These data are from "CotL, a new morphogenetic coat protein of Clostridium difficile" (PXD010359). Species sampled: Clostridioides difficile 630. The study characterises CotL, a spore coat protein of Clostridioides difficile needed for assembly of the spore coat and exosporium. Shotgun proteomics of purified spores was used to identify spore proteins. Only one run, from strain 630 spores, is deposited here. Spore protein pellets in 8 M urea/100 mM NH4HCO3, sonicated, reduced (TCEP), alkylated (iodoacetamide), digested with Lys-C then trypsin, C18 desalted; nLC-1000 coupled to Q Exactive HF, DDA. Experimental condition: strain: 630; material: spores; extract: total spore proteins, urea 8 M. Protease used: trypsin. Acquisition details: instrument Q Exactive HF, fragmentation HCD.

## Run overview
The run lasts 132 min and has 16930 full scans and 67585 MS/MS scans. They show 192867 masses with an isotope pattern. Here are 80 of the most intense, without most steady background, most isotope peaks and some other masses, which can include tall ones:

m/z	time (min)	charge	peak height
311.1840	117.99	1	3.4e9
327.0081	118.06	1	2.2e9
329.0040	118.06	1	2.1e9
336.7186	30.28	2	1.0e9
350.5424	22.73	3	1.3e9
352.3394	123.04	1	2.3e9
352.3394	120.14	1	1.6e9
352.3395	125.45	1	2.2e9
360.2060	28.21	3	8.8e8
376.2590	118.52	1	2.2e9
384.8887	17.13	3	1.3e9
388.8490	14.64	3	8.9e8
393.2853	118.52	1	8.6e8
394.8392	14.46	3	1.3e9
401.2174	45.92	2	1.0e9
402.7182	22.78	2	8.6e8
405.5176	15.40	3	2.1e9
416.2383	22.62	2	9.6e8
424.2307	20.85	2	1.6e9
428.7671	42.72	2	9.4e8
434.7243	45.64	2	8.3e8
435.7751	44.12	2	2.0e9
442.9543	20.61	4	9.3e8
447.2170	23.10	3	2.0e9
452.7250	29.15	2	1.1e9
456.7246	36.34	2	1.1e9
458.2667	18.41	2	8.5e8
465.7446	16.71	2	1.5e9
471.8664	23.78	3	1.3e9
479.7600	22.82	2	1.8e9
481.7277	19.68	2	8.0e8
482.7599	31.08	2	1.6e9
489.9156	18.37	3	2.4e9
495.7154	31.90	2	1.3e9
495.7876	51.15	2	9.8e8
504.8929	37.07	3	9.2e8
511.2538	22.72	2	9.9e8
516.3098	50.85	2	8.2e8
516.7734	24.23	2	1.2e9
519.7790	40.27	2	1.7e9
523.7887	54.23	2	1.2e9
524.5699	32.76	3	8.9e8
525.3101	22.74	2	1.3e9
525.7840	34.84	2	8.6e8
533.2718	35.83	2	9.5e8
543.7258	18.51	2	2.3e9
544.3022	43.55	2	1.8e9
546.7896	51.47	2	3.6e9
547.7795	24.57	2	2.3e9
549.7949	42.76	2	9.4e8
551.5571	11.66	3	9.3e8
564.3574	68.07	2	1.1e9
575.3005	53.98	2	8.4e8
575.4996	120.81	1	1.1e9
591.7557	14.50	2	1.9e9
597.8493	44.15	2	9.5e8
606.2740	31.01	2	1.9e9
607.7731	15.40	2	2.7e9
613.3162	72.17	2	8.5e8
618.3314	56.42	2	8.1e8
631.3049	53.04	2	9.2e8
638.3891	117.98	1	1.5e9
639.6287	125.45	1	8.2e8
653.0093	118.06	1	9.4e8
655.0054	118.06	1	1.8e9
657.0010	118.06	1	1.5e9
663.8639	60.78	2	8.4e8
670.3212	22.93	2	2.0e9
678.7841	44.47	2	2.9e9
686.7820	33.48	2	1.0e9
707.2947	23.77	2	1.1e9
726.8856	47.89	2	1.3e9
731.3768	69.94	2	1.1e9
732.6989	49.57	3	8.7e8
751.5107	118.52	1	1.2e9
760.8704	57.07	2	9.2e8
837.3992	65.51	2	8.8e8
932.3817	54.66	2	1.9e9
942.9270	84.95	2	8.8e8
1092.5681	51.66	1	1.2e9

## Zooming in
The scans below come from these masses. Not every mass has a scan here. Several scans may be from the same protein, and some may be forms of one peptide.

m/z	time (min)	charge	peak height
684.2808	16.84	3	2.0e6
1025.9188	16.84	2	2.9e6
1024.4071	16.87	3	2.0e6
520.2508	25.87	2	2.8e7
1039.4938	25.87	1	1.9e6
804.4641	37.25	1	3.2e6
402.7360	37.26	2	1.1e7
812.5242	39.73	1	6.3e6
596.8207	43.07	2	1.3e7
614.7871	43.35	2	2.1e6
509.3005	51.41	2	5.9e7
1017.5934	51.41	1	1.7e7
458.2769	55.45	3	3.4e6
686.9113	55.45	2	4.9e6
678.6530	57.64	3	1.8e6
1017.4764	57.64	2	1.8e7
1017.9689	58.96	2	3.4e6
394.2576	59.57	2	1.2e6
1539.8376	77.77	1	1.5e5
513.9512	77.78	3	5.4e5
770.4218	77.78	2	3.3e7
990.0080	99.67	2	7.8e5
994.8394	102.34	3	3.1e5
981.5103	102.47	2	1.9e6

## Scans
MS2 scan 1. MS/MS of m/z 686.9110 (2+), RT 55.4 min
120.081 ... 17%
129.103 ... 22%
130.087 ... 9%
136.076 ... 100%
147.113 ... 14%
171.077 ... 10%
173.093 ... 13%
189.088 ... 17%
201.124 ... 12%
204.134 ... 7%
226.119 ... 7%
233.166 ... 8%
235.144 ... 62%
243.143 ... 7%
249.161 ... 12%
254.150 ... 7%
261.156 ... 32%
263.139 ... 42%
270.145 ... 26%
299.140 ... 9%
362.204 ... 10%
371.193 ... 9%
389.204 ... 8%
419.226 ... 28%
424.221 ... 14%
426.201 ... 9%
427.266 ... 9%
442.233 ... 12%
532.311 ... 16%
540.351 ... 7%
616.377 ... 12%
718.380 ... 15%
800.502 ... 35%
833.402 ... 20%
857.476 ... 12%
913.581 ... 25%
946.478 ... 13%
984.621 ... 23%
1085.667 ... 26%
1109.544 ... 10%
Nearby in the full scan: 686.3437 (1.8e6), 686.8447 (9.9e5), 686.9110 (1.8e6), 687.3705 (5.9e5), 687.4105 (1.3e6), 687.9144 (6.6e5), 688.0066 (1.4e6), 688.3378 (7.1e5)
Possible sequences:
1. STVTALLANKLNK (prob. 0.99)
Source protein: Iron-sulfur cluster carrier protein (CD630_17300, Q186T9)
Assignments: [(129.10, "y1-H2O"), (130.09, "y1-NH3"), (147.11, "y1"), (171.08, "b2-H2O"), (189.09, "b2"), (243.14, "y2-H2O"), (261.16, "y2"), (270.15, "b3-H2O"), (371.19, "b4-H2O"), (389.20, "b4"), (427.27, "int. LANK"), (442.23, "b5-H2O"), (616.38, "y5"), (800.50, "y7"), (913.58, "y8"), (984.62, "y9"), (1085.67, "y10")]

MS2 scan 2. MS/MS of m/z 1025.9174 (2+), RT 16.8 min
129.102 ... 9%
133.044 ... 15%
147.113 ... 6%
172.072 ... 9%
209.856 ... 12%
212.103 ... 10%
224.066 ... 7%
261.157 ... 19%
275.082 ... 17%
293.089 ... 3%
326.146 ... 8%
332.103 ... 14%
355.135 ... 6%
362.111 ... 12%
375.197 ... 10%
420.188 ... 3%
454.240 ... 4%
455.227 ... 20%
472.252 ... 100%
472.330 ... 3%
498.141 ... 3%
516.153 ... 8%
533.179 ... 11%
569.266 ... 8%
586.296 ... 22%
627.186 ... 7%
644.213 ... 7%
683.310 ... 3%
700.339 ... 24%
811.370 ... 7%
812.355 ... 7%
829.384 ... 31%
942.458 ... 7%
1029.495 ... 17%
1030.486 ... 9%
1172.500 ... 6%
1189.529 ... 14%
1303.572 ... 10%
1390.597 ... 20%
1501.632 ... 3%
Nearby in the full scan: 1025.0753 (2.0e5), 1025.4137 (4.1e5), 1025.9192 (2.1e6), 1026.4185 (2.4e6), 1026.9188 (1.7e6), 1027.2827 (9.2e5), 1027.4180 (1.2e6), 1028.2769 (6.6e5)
Possible sequences:
1. GNC(cam)NSQSNC(cam)SIENNPNNK (prob. 0.99)
Source protein: Iron-sulfur cluster carrier protein (CD630_17300, Q186T9)
Assignments: [(129.10, "y1-H2O"), (133.04, "imm C(cam)"), (147.11, "y1"), (172.07, "b2"), (212.10, "int. NP"), (261.16, "y2"), (275.08, "int. NC(cam)"), (326.15, "int. NNP"), (332.10, "b3"), (362.11, "int. C(cam)NS"), (375.20, "y3"), (454.24, "y4-H2O"), (455.23, "y4-NH3"), (472.25, "y4"), (516.15, "b5-NH3"), (533.18, "b5"), (569.27, "y5-NH3"), (586.30, "y5"), (644.21, "b6-NH3"), (683.31, "y6-NH3"), (700.34, "y6"), (811.37, "y7-H2O"), (812.36, "y7-NH3"), (829.38, "y7"), (942.46, "y8"), (1029.50, "y9"), (1172.50, "y10-NH3"), (1189.53, "y10"), (1303.57, "y11"), (1390.60, "y12"), (1501.63, "y13-NH3")]

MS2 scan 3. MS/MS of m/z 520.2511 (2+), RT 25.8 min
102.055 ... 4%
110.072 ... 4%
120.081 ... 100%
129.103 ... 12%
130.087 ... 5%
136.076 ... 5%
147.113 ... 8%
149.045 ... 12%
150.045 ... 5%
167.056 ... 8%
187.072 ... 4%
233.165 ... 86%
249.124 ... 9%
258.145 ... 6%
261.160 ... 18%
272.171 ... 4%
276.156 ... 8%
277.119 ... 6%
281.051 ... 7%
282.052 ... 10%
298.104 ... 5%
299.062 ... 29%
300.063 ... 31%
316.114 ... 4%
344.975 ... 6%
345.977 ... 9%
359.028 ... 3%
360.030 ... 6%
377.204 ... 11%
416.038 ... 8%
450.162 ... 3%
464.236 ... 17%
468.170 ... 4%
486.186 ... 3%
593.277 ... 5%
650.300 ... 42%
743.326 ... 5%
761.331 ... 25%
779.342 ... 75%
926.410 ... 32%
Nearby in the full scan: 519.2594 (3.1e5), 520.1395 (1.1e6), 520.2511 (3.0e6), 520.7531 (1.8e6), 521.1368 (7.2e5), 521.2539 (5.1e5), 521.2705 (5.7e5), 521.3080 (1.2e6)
Possible sequences:
1. LFEGESTEK (prob. 0.99)
Source protein: Iron-sulfur cluster carrier protein (CD630_17300, Q186T9)
Assignments: [(102.06, "imm E"), (120.08, "imm F"), (129.10, "y1-H2O"), (130.09, "y1-NH3"), (147.11, "y1"), (187.07, "int. EG"), (233.17, "a2"), (249.12, "int. FE-CO"), (258.15, "y2-H2O"), (261.16, "b2"), (276.16, "y2"), (277.12, "int. FE"), (298.10, "int. EGE-H2O"), (316.11, "int. EGE"), (377.20, "y3"), (464.24, "y4"), (593.28, "y5"), (650.30, "y6"), (761.33, "y7-H2O"), (779.34, "y7"), (926.41, "y8")]

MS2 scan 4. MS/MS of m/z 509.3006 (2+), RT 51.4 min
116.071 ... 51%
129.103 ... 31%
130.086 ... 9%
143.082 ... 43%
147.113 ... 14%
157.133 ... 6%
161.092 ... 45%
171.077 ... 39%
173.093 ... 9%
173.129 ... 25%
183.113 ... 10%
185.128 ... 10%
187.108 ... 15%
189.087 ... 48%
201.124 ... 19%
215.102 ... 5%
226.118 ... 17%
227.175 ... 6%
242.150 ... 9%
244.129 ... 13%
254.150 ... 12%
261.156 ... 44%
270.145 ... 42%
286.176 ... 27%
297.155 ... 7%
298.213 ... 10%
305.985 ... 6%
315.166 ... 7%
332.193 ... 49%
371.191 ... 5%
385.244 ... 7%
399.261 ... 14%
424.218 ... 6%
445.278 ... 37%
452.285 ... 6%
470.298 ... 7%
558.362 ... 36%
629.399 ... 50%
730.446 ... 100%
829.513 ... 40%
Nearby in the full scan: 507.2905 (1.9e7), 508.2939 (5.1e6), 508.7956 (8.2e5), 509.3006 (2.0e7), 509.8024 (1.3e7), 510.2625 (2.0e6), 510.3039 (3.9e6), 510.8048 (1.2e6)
Against scan 1, this peptide measures about 355.22 Da lighter. The peaks in common include scan 1's b2, y1 and y2. Shifted by that mass: that scan's y7 to 445.28 (y4 here), y8 to 558.36 (y5 here), y9 to 629.40 (y6 here), y10 to 730.45 (y7 here).
Possible sequences:
1. STVTALLANK (prob. 0.99)
Source protein: Iron-sulfur cluster carrier protein (CD630_17300, Q186T9)
Assignments: [(129.10, "y1-H2O"), (130.09, "y1-NH3"), (147.11, "y1"), (157.13, "int. AL-CO"), (161.09, "a2"), (171.08, "b2-H2O"), (173.09, "int. TA"), (173.13, "int. TV-CO"), (183.11, "int. TV-H2O"), (185.13, "int. AL"), (189.09, "b2"), (201.12, "int. TV"), (227.18, "int. LL"), (244.13, "y2-NH3"), (261.16, "y2"), (270.15, "b3-H2O"), (286.18, "int. TAL"), (298.21, "int. ALL"), (315.17, "y3-NH3"), (332.19, "y3"), (371.19, "b4-H2O"), (385.24, "int. VTAL"), (399.26, "int. TALL"), (445.28, "y4"), (558.36, "y5"), (629.40, "y6"), (730.45, "y7"), (829.51, "y8")]

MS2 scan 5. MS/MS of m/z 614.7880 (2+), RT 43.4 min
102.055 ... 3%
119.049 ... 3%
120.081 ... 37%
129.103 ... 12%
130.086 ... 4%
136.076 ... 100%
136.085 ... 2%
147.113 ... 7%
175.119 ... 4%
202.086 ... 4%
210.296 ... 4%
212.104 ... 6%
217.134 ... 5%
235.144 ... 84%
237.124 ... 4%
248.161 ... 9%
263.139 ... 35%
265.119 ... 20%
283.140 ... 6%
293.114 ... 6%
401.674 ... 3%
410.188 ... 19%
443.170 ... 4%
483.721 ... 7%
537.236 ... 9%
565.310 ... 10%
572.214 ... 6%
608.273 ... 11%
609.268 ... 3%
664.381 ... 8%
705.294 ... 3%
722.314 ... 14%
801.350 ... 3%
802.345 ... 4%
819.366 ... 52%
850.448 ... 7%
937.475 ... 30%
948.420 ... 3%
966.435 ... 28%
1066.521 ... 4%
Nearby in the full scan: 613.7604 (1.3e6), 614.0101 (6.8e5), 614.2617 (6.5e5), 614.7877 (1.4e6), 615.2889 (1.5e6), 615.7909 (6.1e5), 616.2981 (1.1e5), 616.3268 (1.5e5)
Possible sequences:
1. YVFPNAC(cam)ETK (prob. 0.99)
Source protein: Flavin-dependent thymidylate synthase (thyX, Q18CE1)
Assignments: [(102.06, "imm E"), (120.08, "imm F"), (129.10, "y1-H2O"), (130.09, "y1-NH3"), (136.08, "imm Y"), (147.11, "y1"), (212.10, "int. PN"), (235.14, "a2"), (248.16, "y2"), (263.14, "b2"), (283.14, "int. PNA"), (401.67, "y7-NH3++"), (410.19, "y7++"), (443.17, "int. PNAC(cam)"), (483.72, "y8++"), (537.24, "y4"), (572.21, "int. PNAC(cam)E"), (608.27, "y5"), (705.29, "y6-NH3"), (722.31, "y6"), (801.35, "y7-H2O"), (802.35, "y7-NH3"), (819.37, "y7"), (948.42, "y8-H2O"), (966.44, "y8")]

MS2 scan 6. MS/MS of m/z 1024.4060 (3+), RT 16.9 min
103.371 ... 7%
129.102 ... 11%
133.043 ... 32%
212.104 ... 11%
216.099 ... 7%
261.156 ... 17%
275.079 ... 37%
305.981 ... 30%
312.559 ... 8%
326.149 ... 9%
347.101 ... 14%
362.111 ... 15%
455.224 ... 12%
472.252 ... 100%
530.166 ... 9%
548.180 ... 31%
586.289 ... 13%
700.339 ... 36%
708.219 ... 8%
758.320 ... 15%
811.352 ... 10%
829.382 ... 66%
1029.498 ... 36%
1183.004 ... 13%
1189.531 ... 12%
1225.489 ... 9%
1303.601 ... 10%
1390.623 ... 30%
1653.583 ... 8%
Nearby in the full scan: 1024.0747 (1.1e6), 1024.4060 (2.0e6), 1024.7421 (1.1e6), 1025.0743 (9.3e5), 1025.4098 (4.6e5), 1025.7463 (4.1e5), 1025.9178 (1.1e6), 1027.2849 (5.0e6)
Possible sequences:
1. ADC(cam)NSC(cam)PSKGNC(cam)NSQSNC(cam)SIENNPNNK picked at isotope +1 (prob. 0.55)
2. ADC(cam)NSC(cam)PSKGNC(cam)N(deam)SQSNC(cam)SIENNPNNK (prob. 0.15)
3. ADC(cam)NSC(cam)PSKGN(deam)C(cam)NSQSNC(cam)SIENNPNNK (prob. 0.15)
Source protein: Iron-sulfur cluster carrier protein (CD630_17300, Q186T9)
Assignments under the best match: [(129.10, "y1-H2O"), (133.04, "imm C(cam)"), (212.10, "int. NP"), (216.10, "int. SQ"), (261.16, "y2"), (275.08, "int. C(cam)N"), (326.15, "int. NNP"), (347.10, "b3"), (455.22, "y4-NH3"), (472.25, "y4"), (530.17, "b5-H2O"), (548.18, "b5"), (586.29, "y5"), (700.34, "y6"), (708.22, "b6"), (829.38, "y7"), (1029.50, "y9"), (1189.53, "y10"), (1390.62, "y12")]

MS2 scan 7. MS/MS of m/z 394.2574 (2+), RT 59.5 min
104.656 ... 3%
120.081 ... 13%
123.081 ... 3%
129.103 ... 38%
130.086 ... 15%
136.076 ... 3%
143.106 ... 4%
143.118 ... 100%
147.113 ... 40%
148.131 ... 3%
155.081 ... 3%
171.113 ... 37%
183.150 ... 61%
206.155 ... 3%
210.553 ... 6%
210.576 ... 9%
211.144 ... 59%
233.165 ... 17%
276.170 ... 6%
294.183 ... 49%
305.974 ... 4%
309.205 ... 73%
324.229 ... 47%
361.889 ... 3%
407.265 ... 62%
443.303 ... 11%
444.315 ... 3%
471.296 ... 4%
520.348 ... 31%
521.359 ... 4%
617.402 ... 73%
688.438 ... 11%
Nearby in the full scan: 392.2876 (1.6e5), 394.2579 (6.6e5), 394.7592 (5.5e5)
Possible sequences:
1. VAPILFK (prob. 0.99)
Source protein: Flavin-dependent thymidylate synthase (thyX, Q18CE1)
Assignments: [(120.08, "imm F"), (129.10, "y1-H2O"), (130.09, "y1-NH3"), (143.12, "a2"), (147.11, "y1"), (171.11, "b2"), (183.15, "int. PI-CO"), (211.14, "int. PI"), (276.17, "y2-H2O"), (294.18, "y2"), (309.21, "y5++"), (324.23, "int. PIL"), (407.27, "y3"), (471.30, "int. PILF"), (520.35, "y4"), (617.40, "y5"), (688.44, "y6")]

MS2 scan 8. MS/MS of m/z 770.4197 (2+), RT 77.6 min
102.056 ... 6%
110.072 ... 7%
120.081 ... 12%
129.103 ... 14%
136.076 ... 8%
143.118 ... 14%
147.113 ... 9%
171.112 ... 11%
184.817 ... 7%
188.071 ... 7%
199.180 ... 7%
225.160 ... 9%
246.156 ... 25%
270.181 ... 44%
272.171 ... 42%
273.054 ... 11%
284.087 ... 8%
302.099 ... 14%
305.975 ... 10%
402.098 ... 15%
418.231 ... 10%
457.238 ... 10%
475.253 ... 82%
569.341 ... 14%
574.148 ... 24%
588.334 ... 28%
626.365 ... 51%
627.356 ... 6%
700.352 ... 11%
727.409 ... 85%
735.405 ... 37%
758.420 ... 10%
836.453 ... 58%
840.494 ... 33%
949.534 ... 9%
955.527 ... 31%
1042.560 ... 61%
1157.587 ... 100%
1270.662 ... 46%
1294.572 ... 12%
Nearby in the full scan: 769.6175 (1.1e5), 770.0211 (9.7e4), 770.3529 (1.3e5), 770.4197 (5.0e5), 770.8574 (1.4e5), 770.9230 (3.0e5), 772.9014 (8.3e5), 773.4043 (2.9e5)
Possible sequences:
1. VGILDSDITGPSIPR (prob. 0.99)
Source protein: Iron-sulfur cluster carrier protein (CD630_17300, Q186T9)
Assignments: [(129.10, "a2"), (143.12, "int. GI-CO"), (171.11, "int. GI"), (270.18, "b3"), (272.17, "y2"), (569.34, "y5"), (626.37, "y6"), (700.35, "b7"), (727.41, "y7"), (840.49, "y8"), (955.53, "y9"), (1042.56, "y10"), (1157.59, "y11"), (1270.66, "y12")]

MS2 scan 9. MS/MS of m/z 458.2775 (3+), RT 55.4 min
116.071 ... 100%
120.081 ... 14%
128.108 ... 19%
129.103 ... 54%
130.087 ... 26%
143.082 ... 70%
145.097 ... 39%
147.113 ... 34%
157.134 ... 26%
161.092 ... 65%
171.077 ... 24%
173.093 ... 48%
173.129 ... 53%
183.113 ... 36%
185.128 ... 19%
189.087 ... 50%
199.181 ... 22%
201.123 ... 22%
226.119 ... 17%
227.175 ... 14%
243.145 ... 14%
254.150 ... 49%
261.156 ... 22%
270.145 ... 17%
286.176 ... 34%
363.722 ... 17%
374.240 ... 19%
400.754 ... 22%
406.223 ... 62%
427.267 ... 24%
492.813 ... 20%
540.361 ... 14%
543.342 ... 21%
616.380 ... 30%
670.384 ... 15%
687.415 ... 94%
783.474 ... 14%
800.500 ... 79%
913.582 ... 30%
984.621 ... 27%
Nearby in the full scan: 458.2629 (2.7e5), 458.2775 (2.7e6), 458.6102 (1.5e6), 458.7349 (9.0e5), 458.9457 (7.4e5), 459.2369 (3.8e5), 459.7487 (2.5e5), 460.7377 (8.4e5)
Same neutral mass as scan 1, at another charge and at about the same time. Recurring here: scan 1's b2, y1, y2, y5, y7, y8 and y9.
Possible sequences:
1. STVTALLANKLNK (prob. 0.99)
Source protein: Iron-sulfur cluster carrier protein (CD630_17300, Q186T9)
Assignments: [(129.10, "y1-H2O"), (130.09, "y1-NH3"), (145.10, "int. TA-CO"), (147.11, "y1"), (157.13, "int. AL-CO"), (161.09, "a2"), (171.08, "b2-H2O"), (173.09, "int. TA"), (173.13, "int. TV-CO"), (183.11, "int. TV-H2O"), (185.13, "int. AL"), (189.09, "b2"), (199.18, "int. LL-CO"), (201.12, "int. TV"), (227.18, "int. LL"), (243.15, "y2-H2O"), (261.16, "y2"), (270.15, "b3-H2O"), (286.18, "int. TAL"), (374.24, "y3"), (400.75, "y7++"), (427.27, "int. LANK"), (492.81, "y9++"), (543.34, "y10++"), (616.38, "y5"), (670.38, "y6-NH3"), (687.42, "y6"), (783.47, "y7-NH3"), (800.50, "y7"), (913.58, "y8"), (984.62, "y9")]

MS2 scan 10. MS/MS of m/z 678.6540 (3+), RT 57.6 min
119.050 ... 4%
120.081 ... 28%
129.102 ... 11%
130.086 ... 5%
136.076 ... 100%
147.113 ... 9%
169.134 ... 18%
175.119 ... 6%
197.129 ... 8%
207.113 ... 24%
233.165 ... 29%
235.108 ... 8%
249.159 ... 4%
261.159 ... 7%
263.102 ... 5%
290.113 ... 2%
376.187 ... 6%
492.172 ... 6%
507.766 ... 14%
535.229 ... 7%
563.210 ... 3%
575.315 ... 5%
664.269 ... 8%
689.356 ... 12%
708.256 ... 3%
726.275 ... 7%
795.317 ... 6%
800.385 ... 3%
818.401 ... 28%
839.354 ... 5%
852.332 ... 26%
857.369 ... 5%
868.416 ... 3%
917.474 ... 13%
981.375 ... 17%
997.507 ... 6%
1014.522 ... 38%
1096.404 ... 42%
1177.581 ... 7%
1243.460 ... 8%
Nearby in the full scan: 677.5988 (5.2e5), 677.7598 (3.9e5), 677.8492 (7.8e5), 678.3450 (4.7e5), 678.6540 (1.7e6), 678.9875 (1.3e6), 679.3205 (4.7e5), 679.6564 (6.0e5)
Possible sequences:
1. AYSDGSYIYPVENSNNIK (prob. 0.90)
Source protein: Iron-sulfur cluster carrier protein (CD630_17300, Q186T9)
Assignments: [(129.10, "y1-H2O"), (130.09, "y1-NH3"), (136.08, "imm Y"), (147.11, "y1"), (169.13, "int. PV-CO"), (197.13, "int. PV"), (207.11, "a2"), (235.11, "b2"), (507.77, "y9++"), (563.21, "b6-H2O"), (575.32, "y5"), (689.36, "y6"), (726.28, "b7-H2O"), (800.39, "y7-H2O"), (818.40, "y7"), (839.35, "b8-H2O"), (857.37, "b8"), (917.47, "y8"), (1014.52, "y9"), (1177.58, "y10")]
Probable second peptide in the scan: LFDEGMEC(cam)EAR, charge 2, m/z 678.78; its peaks: y1 175.12, b2 261.16, b3 376.19, y4 535.23, y5 664.27, y6 795.32, y7 852.33, y8 981.38, y9 1096.40

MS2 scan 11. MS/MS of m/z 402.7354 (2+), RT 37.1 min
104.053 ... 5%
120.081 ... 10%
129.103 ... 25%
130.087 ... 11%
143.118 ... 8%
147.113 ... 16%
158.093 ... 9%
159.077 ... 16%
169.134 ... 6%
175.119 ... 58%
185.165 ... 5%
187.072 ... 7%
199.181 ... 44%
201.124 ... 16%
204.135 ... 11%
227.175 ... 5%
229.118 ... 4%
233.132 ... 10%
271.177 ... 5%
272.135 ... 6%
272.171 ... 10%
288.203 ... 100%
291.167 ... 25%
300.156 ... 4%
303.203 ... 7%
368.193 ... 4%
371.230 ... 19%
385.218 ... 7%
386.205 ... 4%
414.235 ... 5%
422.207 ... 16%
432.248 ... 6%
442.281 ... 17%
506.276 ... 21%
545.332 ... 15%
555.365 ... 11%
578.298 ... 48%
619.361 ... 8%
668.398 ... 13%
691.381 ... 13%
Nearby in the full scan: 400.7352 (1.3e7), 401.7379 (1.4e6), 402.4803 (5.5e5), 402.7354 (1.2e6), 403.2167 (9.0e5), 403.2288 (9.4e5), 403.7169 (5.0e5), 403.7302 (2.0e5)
Possible sequences:
1. IIGVMSGK (prob. 0.99)
Source protein: Iron-sulfur cluster carrier protein (CD630_17300, Q186T9)
Assignments: [(104.05, "imm M"), (129.10, "y1-H2O"), (130.09, "y1-NH3"), (147.11, "y1"), (199.18, "a2"), (204.14, "y2"), (227.18, "b2"), (291.17, "y3"), (422.21, "y4"), (578.30, "y6"), (691.38, "y7")]

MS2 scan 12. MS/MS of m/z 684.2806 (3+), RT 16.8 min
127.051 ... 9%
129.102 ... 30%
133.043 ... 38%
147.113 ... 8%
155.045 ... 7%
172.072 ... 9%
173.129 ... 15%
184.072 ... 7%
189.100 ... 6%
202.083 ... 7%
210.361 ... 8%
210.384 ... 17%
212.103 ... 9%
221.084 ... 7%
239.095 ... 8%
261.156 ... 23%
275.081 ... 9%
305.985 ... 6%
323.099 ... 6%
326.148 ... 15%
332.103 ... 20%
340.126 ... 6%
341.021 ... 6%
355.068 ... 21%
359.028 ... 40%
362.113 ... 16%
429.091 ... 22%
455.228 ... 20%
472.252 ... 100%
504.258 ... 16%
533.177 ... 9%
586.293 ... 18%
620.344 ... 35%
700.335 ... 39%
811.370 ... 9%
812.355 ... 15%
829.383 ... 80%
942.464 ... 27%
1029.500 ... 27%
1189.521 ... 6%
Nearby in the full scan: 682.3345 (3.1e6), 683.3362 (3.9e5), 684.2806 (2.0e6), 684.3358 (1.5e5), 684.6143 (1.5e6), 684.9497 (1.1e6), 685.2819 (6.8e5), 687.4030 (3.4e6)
The same neutral mass as scan 2, at another charge and at about the same time. Shared peaks include that scan's y2, y4, y5, y6, y7, y8, y9 and y10.
Possible sequences:
1. GNC(cam)NSQSNC(cam)SIENNPNNK (prob. 0.99)
Source protein: Iron-sulfur cluster carrier protein (CD630_17300, Q186T9)
Assignments: [(129.10, "y1-H2O"), (133.04, "imm C(cam)"), (147.11, "y1"), (155.05, "b2-NH3"), (172.07, "b2"), (184.07, "int. NS-H2O"), (202.08, "int. NS"), (212.10, "int. NP"), (261.16, "y2"), (275.08, "int. NC(cam)"), (326.15, "int. NNP"), (332.10, "b3"), (362.11, "int. C(cam)NS"), (455.23, "y4-NH3"), (472.25, "y4"), (533.18, "b5"), (586.29, "y5"), (700.34, "y6"), (811.37, "y7-H2O"), (812.36, "y7-NH3"), (829.38, "y7"), (942.46, "y8"), (1029.50, "y9"), (1189.52, "y10")]

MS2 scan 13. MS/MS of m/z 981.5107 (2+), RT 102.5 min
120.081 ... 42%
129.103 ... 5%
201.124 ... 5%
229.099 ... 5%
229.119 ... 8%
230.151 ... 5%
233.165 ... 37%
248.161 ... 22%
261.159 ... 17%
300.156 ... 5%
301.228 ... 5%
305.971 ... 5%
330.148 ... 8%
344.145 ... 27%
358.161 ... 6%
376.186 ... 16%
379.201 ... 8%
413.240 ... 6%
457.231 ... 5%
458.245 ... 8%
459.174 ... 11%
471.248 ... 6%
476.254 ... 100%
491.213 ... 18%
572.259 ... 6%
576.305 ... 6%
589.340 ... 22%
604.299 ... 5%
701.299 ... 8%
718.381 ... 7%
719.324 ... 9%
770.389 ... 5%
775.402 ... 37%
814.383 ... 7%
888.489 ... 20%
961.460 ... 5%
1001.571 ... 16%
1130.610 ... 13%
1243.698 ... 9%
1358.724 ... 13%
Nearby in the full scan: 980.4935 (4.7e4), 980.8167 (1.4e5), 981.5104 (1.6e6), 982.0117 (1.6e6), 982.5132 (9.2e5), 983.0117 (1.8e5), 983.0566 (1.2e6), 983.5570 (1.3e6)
Possible sequences:
1. FLDDLDLELLGELPMTK (prob. 0.99)
Source protein: Iron-sulfur cluster carrier protein (CD630_17300, Q186T9)
Assignments: [(120.08, "imm F"), (129.10, "y1-H2O"), (201.12, "int. LD-CO"), (229.10, "int. PM"), (229.12, "int. LD"), (230.15, "y2-H2O"), (233.17, "a2"), (248.16, "y2"), (261.16, "b2"), (300.16, "int. LGE"), (330.15, "int. PMT"), (344.15, "int. LDD"), (358.16, "int. DLE"), (376.19, "b3"), (379.20, "y3"), (413.24, "int. ELLG"), (457.23, "int. LDDL"), (458.25, "y4-H2O"), (459.17, "int. DDLD"), (471.25, "int. LDLE"), (476.25, "y4"), (491.21, "b4"), (576.31, "a5"), (589.34, "y5"), (604.30, "b5"), (718.38, "y6"), (719.32, "b6"), (775.40, "y7"), (888.49, "y8"), (961.46, "b8"), (1001.57, "y9"), (1130.61, "y10"), (1243.70, "y11"), (1358.72, "y12")]

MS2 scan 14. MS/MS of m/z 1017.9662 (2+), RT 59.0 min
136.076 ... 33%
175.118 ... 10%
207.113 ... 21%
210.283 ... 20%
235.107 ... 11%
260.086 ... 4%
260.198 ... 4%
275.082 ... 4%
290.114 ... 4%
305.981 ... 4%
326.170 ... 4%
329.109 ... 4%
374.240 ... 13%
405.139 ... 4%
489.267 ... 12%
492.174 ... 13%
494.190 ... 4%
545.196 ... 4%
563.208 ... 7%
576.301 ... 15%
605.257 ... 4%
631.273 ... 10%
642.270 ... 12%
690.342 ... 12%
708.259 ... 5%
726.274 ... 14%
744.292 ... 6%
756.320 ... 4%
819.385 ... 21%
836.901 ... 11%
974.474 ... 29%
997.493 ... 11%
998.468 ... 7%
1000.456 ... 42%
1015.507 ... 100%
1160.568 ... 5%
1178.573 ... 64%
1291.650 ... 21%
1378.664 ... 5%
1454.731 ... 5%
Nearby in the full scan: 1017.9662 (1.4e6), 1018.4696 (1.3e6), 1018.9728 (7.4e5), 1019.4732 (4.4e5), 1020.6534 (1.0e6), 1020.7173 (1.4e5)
Compared with scan 10, the neutral mass is about 0.98 Da heavier. Recurring here: scan 10's b2. Shifted by that mass: scan 10's y5 to 576.30, y6 to 690.34, y7 to 819.39, y9 to 1015.51, y10 to 1178.57.
Possible sequences:
1. AYSDGSYIYPVENSN(deam)NIK (prob. 0.95)
Source protein: Iron-sulfur cluster carrier protein (CD630_17300, Q186T9)
Assignments: [(136.08, "imm Y"), (207.11, "a2"), (235.11, "b2"), (260.09, "int. SDG"), (260.20, "y2"), (326.17, "int. PVE"), (374.24, "y3"), (489.27, "y4"), (494.19, "b5"), (563.21, "b6-H2O"), (576.30, "y5"), (642.27, "int. PVENSN(deam)"), (690.34, "y6"), (726.27, "b7-H2O"), (744.29, "b7"), (819.39, "y7"), (997.49, "y9-H2O"), (998.47, "y9-NH3"), (1015.51, "y9"), (1160.57, "y10-H2O"), (1178.57, "y10"), (1291.65, "y11"), (1454.73, "y12")]

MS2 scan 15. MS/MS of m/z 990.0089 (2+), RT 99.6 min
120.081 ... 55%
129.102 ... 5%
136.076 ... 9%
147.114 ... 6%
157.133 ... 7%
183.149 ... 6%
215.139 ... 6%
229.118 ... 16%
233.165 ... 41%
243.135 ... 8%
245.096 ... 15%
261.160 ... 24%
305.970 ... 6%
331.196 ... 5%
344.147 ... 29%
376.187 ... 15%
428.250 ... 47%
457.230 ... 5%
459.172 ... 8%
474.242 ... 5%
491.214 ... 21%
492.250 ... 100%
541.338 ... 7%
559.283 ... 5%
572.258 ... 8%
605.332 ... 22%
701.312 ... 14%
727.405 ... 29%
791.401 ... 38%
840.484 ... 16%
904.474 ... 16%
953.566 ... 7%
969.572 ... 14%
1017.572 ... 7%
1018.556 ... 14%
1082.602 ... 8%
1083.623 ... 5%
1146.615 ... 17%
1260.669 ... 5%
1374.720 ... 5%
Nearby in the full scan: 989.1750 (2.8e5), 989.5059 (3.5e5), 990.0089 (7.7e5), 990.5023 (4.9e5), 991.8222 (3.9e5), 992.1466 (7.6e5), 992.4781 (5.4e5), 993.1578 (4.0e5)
Possible sequences:
1. FLDDLDLELLGELPM(ox)TK picked at isotope +1 (prob. 0.99)
Source protein: Iron-sulfur cluster carrier protein (CD630_17300, Q186T9)
Assignments: [(120.08, "imm F"), (129.10, "y1-H2O"), (147.11, "y1"), (215.14, "int. LE-CO"), (229.12, "int. LD"), (233.17, "a2"), (243.14, "int. LE"), (245.10, "int. PM(ox)"), (261.16, "b2"), (331.20, "y3-CH4SO"), (344.15, "int. LDD"), (376.19, "b3"), (428.25, "y4-CH4SO"), (457.23, "int. LDDL"), (459.17, "int. DDLD"), (474.24, "y4-H2O"), (491.21, "b4"), (492.25, "y4"), (541.34, "y5-CH4SO"), (605.33, "y5"), (701.31, "b6-H2O"), (727.41, "y7-CH4SO"), (791.40, "y7"), (840.48, "y8-CH4SO"), (904.47, "y8"), (953.57, "y9-CH4SO"), (1017.57, "y9"), (1146.62, "y10"), (1374.72, "y12")]

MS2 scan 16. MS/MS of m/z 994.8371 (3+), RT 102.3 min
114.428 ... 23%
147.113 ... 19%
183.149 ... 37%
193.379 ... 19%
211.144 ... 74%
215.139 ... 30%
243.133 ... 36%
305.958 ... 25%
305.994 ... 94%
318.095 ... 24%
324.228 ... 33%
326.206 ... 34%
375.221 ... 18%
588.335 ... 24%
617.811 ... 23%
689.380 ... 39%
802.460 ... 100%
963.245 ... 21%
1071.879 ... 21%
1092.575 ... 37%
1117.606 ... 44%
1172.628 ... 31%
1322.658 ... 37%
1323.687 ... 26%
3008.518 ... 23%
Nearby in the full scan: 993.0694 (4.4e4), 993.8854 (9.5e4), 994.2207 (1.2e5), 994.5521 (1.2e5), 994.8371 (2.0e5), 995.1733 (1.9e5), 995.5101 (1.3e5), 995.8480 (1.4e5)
Possible sequences:
1. EIIDITHNGVTEISDDLDSILTNVVEK (prob. 0.90)
Source protein: Iron-sulfur cluster carrier protein (CD630_17300, Q186T9)
Assignments: [(147.11, "y1"), (215.14, "a2"), (243.13, "b2"), (318.10, "int. SDD"), (375.22, "y3"), (588.34, "y5"), (689.38, "y6"), (802.46, "y7"), (1092.58, "b10"), (1117.61, "y10"), (1322.66, "b12")]

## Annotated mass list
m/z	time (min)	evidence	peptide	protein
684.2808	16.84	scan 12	GNC(cam)NSQSNC(cam)SIENNPNNK	Iron-sulfur cluster carrier protein (Q186T9)
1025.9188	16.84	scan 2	GNC(cam)NSQSNC(cam)SIENNPNNK	Iron-sulfur cluster carrier protein (Q186T9)
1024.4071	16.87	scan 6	ADC(cam)NSC(cam)PSKGNC(cam)NSQSNC(cam)SIENNPNNK picked at isotope +1 (uncertain)	Iron-sulfur cluster carrier protein (Q186T9)
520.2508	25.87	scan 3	LFEGESTEK	Iron-sulfur cluster carrier protein (Q186T9)
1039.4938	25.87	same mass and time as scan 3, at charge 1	LFEGESTEK	Iron-sulfur cluster carrier protein (Q186T9)
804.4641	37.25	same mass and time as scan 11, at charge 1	IIGVMSGK	Iron-sulfur cluster carrier protein (Q186T9)
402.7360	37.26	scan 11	IIGVMSGK	Iron-sulfur cluster carrier protein (Q186T9)
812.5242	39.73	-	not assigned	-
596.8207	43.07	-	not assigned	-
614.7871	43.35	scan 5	YVFPNAC(cam)ETK	thyX
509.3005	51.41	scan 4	STVTALLANK	Iron-sulfur cluster carrier protein (Q186T9)
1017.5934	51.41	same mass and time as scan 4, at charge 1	STVTALLANK	Iron-sulfur cluster carrier protein (Q186T9)
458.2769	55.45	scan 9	STVTALLANKLNK	Iron-sulfur cluster carrier protein (Q186T9)
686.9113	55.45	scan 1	STVTALLANKLNK	Iron-sulfur cluster carrier protein (Q186T9)
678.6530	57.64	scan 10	AYSDGSYIYPVENSNNIK	Iron-sulfur cluster carrier protein (Q186T9)
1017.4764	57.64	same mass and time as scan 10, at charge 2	AYSDGSYIYPVENSNNIK	Iron-sulfur cluster carrier protein (Q186T9)
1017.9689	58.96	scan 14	AYSDGSYIYPVENSN(deam)NIK	Iron-sulfur cluster carrier protein (Q186T9)
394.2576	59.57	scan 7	VAPILFK	thyX
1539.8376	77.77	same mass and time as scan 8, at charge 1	VGILDSDITGPSIPR	Iron-sulfur cluster carrier protein (Q186T9)
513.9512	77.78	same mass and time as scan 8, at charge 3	VGILDSDITGPSIPR	Iron-sulfur cluster carrier protein (Q186T9)
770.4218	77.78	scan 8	VGILDSDITGPSIPR	Iron-sulfur cluster carrier protein (Q186T9)
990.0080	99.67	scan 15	FLDDLDLELLGELPM(ox)TK picked at isotope +1	Iron-sulfur cluster carrier protein (Q186T9)
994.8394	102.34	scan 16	EIIDITHNGVTEISDDLDSILTNVVEK	Iron-sulfur cluster carrier protein (Q186T9)
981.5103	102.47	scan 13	FLDDLDLELLGELPMTK	Iron-sulfur cluster carrier protein (Q186T9)

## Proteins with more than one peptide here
- Scans 1, 2, 3, 4, 6, 8, 9, 10, 11, 12, 13, 14, 15 and 16: 10 peptides of Iron-sulfur cluster carrier protein (CD630_17300, Q186T9). These scans cover residues 2-28, 32-39, 45-57, 62-76, 85-102 and 216-268 of its 270 residues.
- Scans 5 and 7: 2 peptides of Flavin-dependent thymidylate synthase (thyX, Q18CE1). These scans cover residues 166-175 and 215-221 of its 252 residues.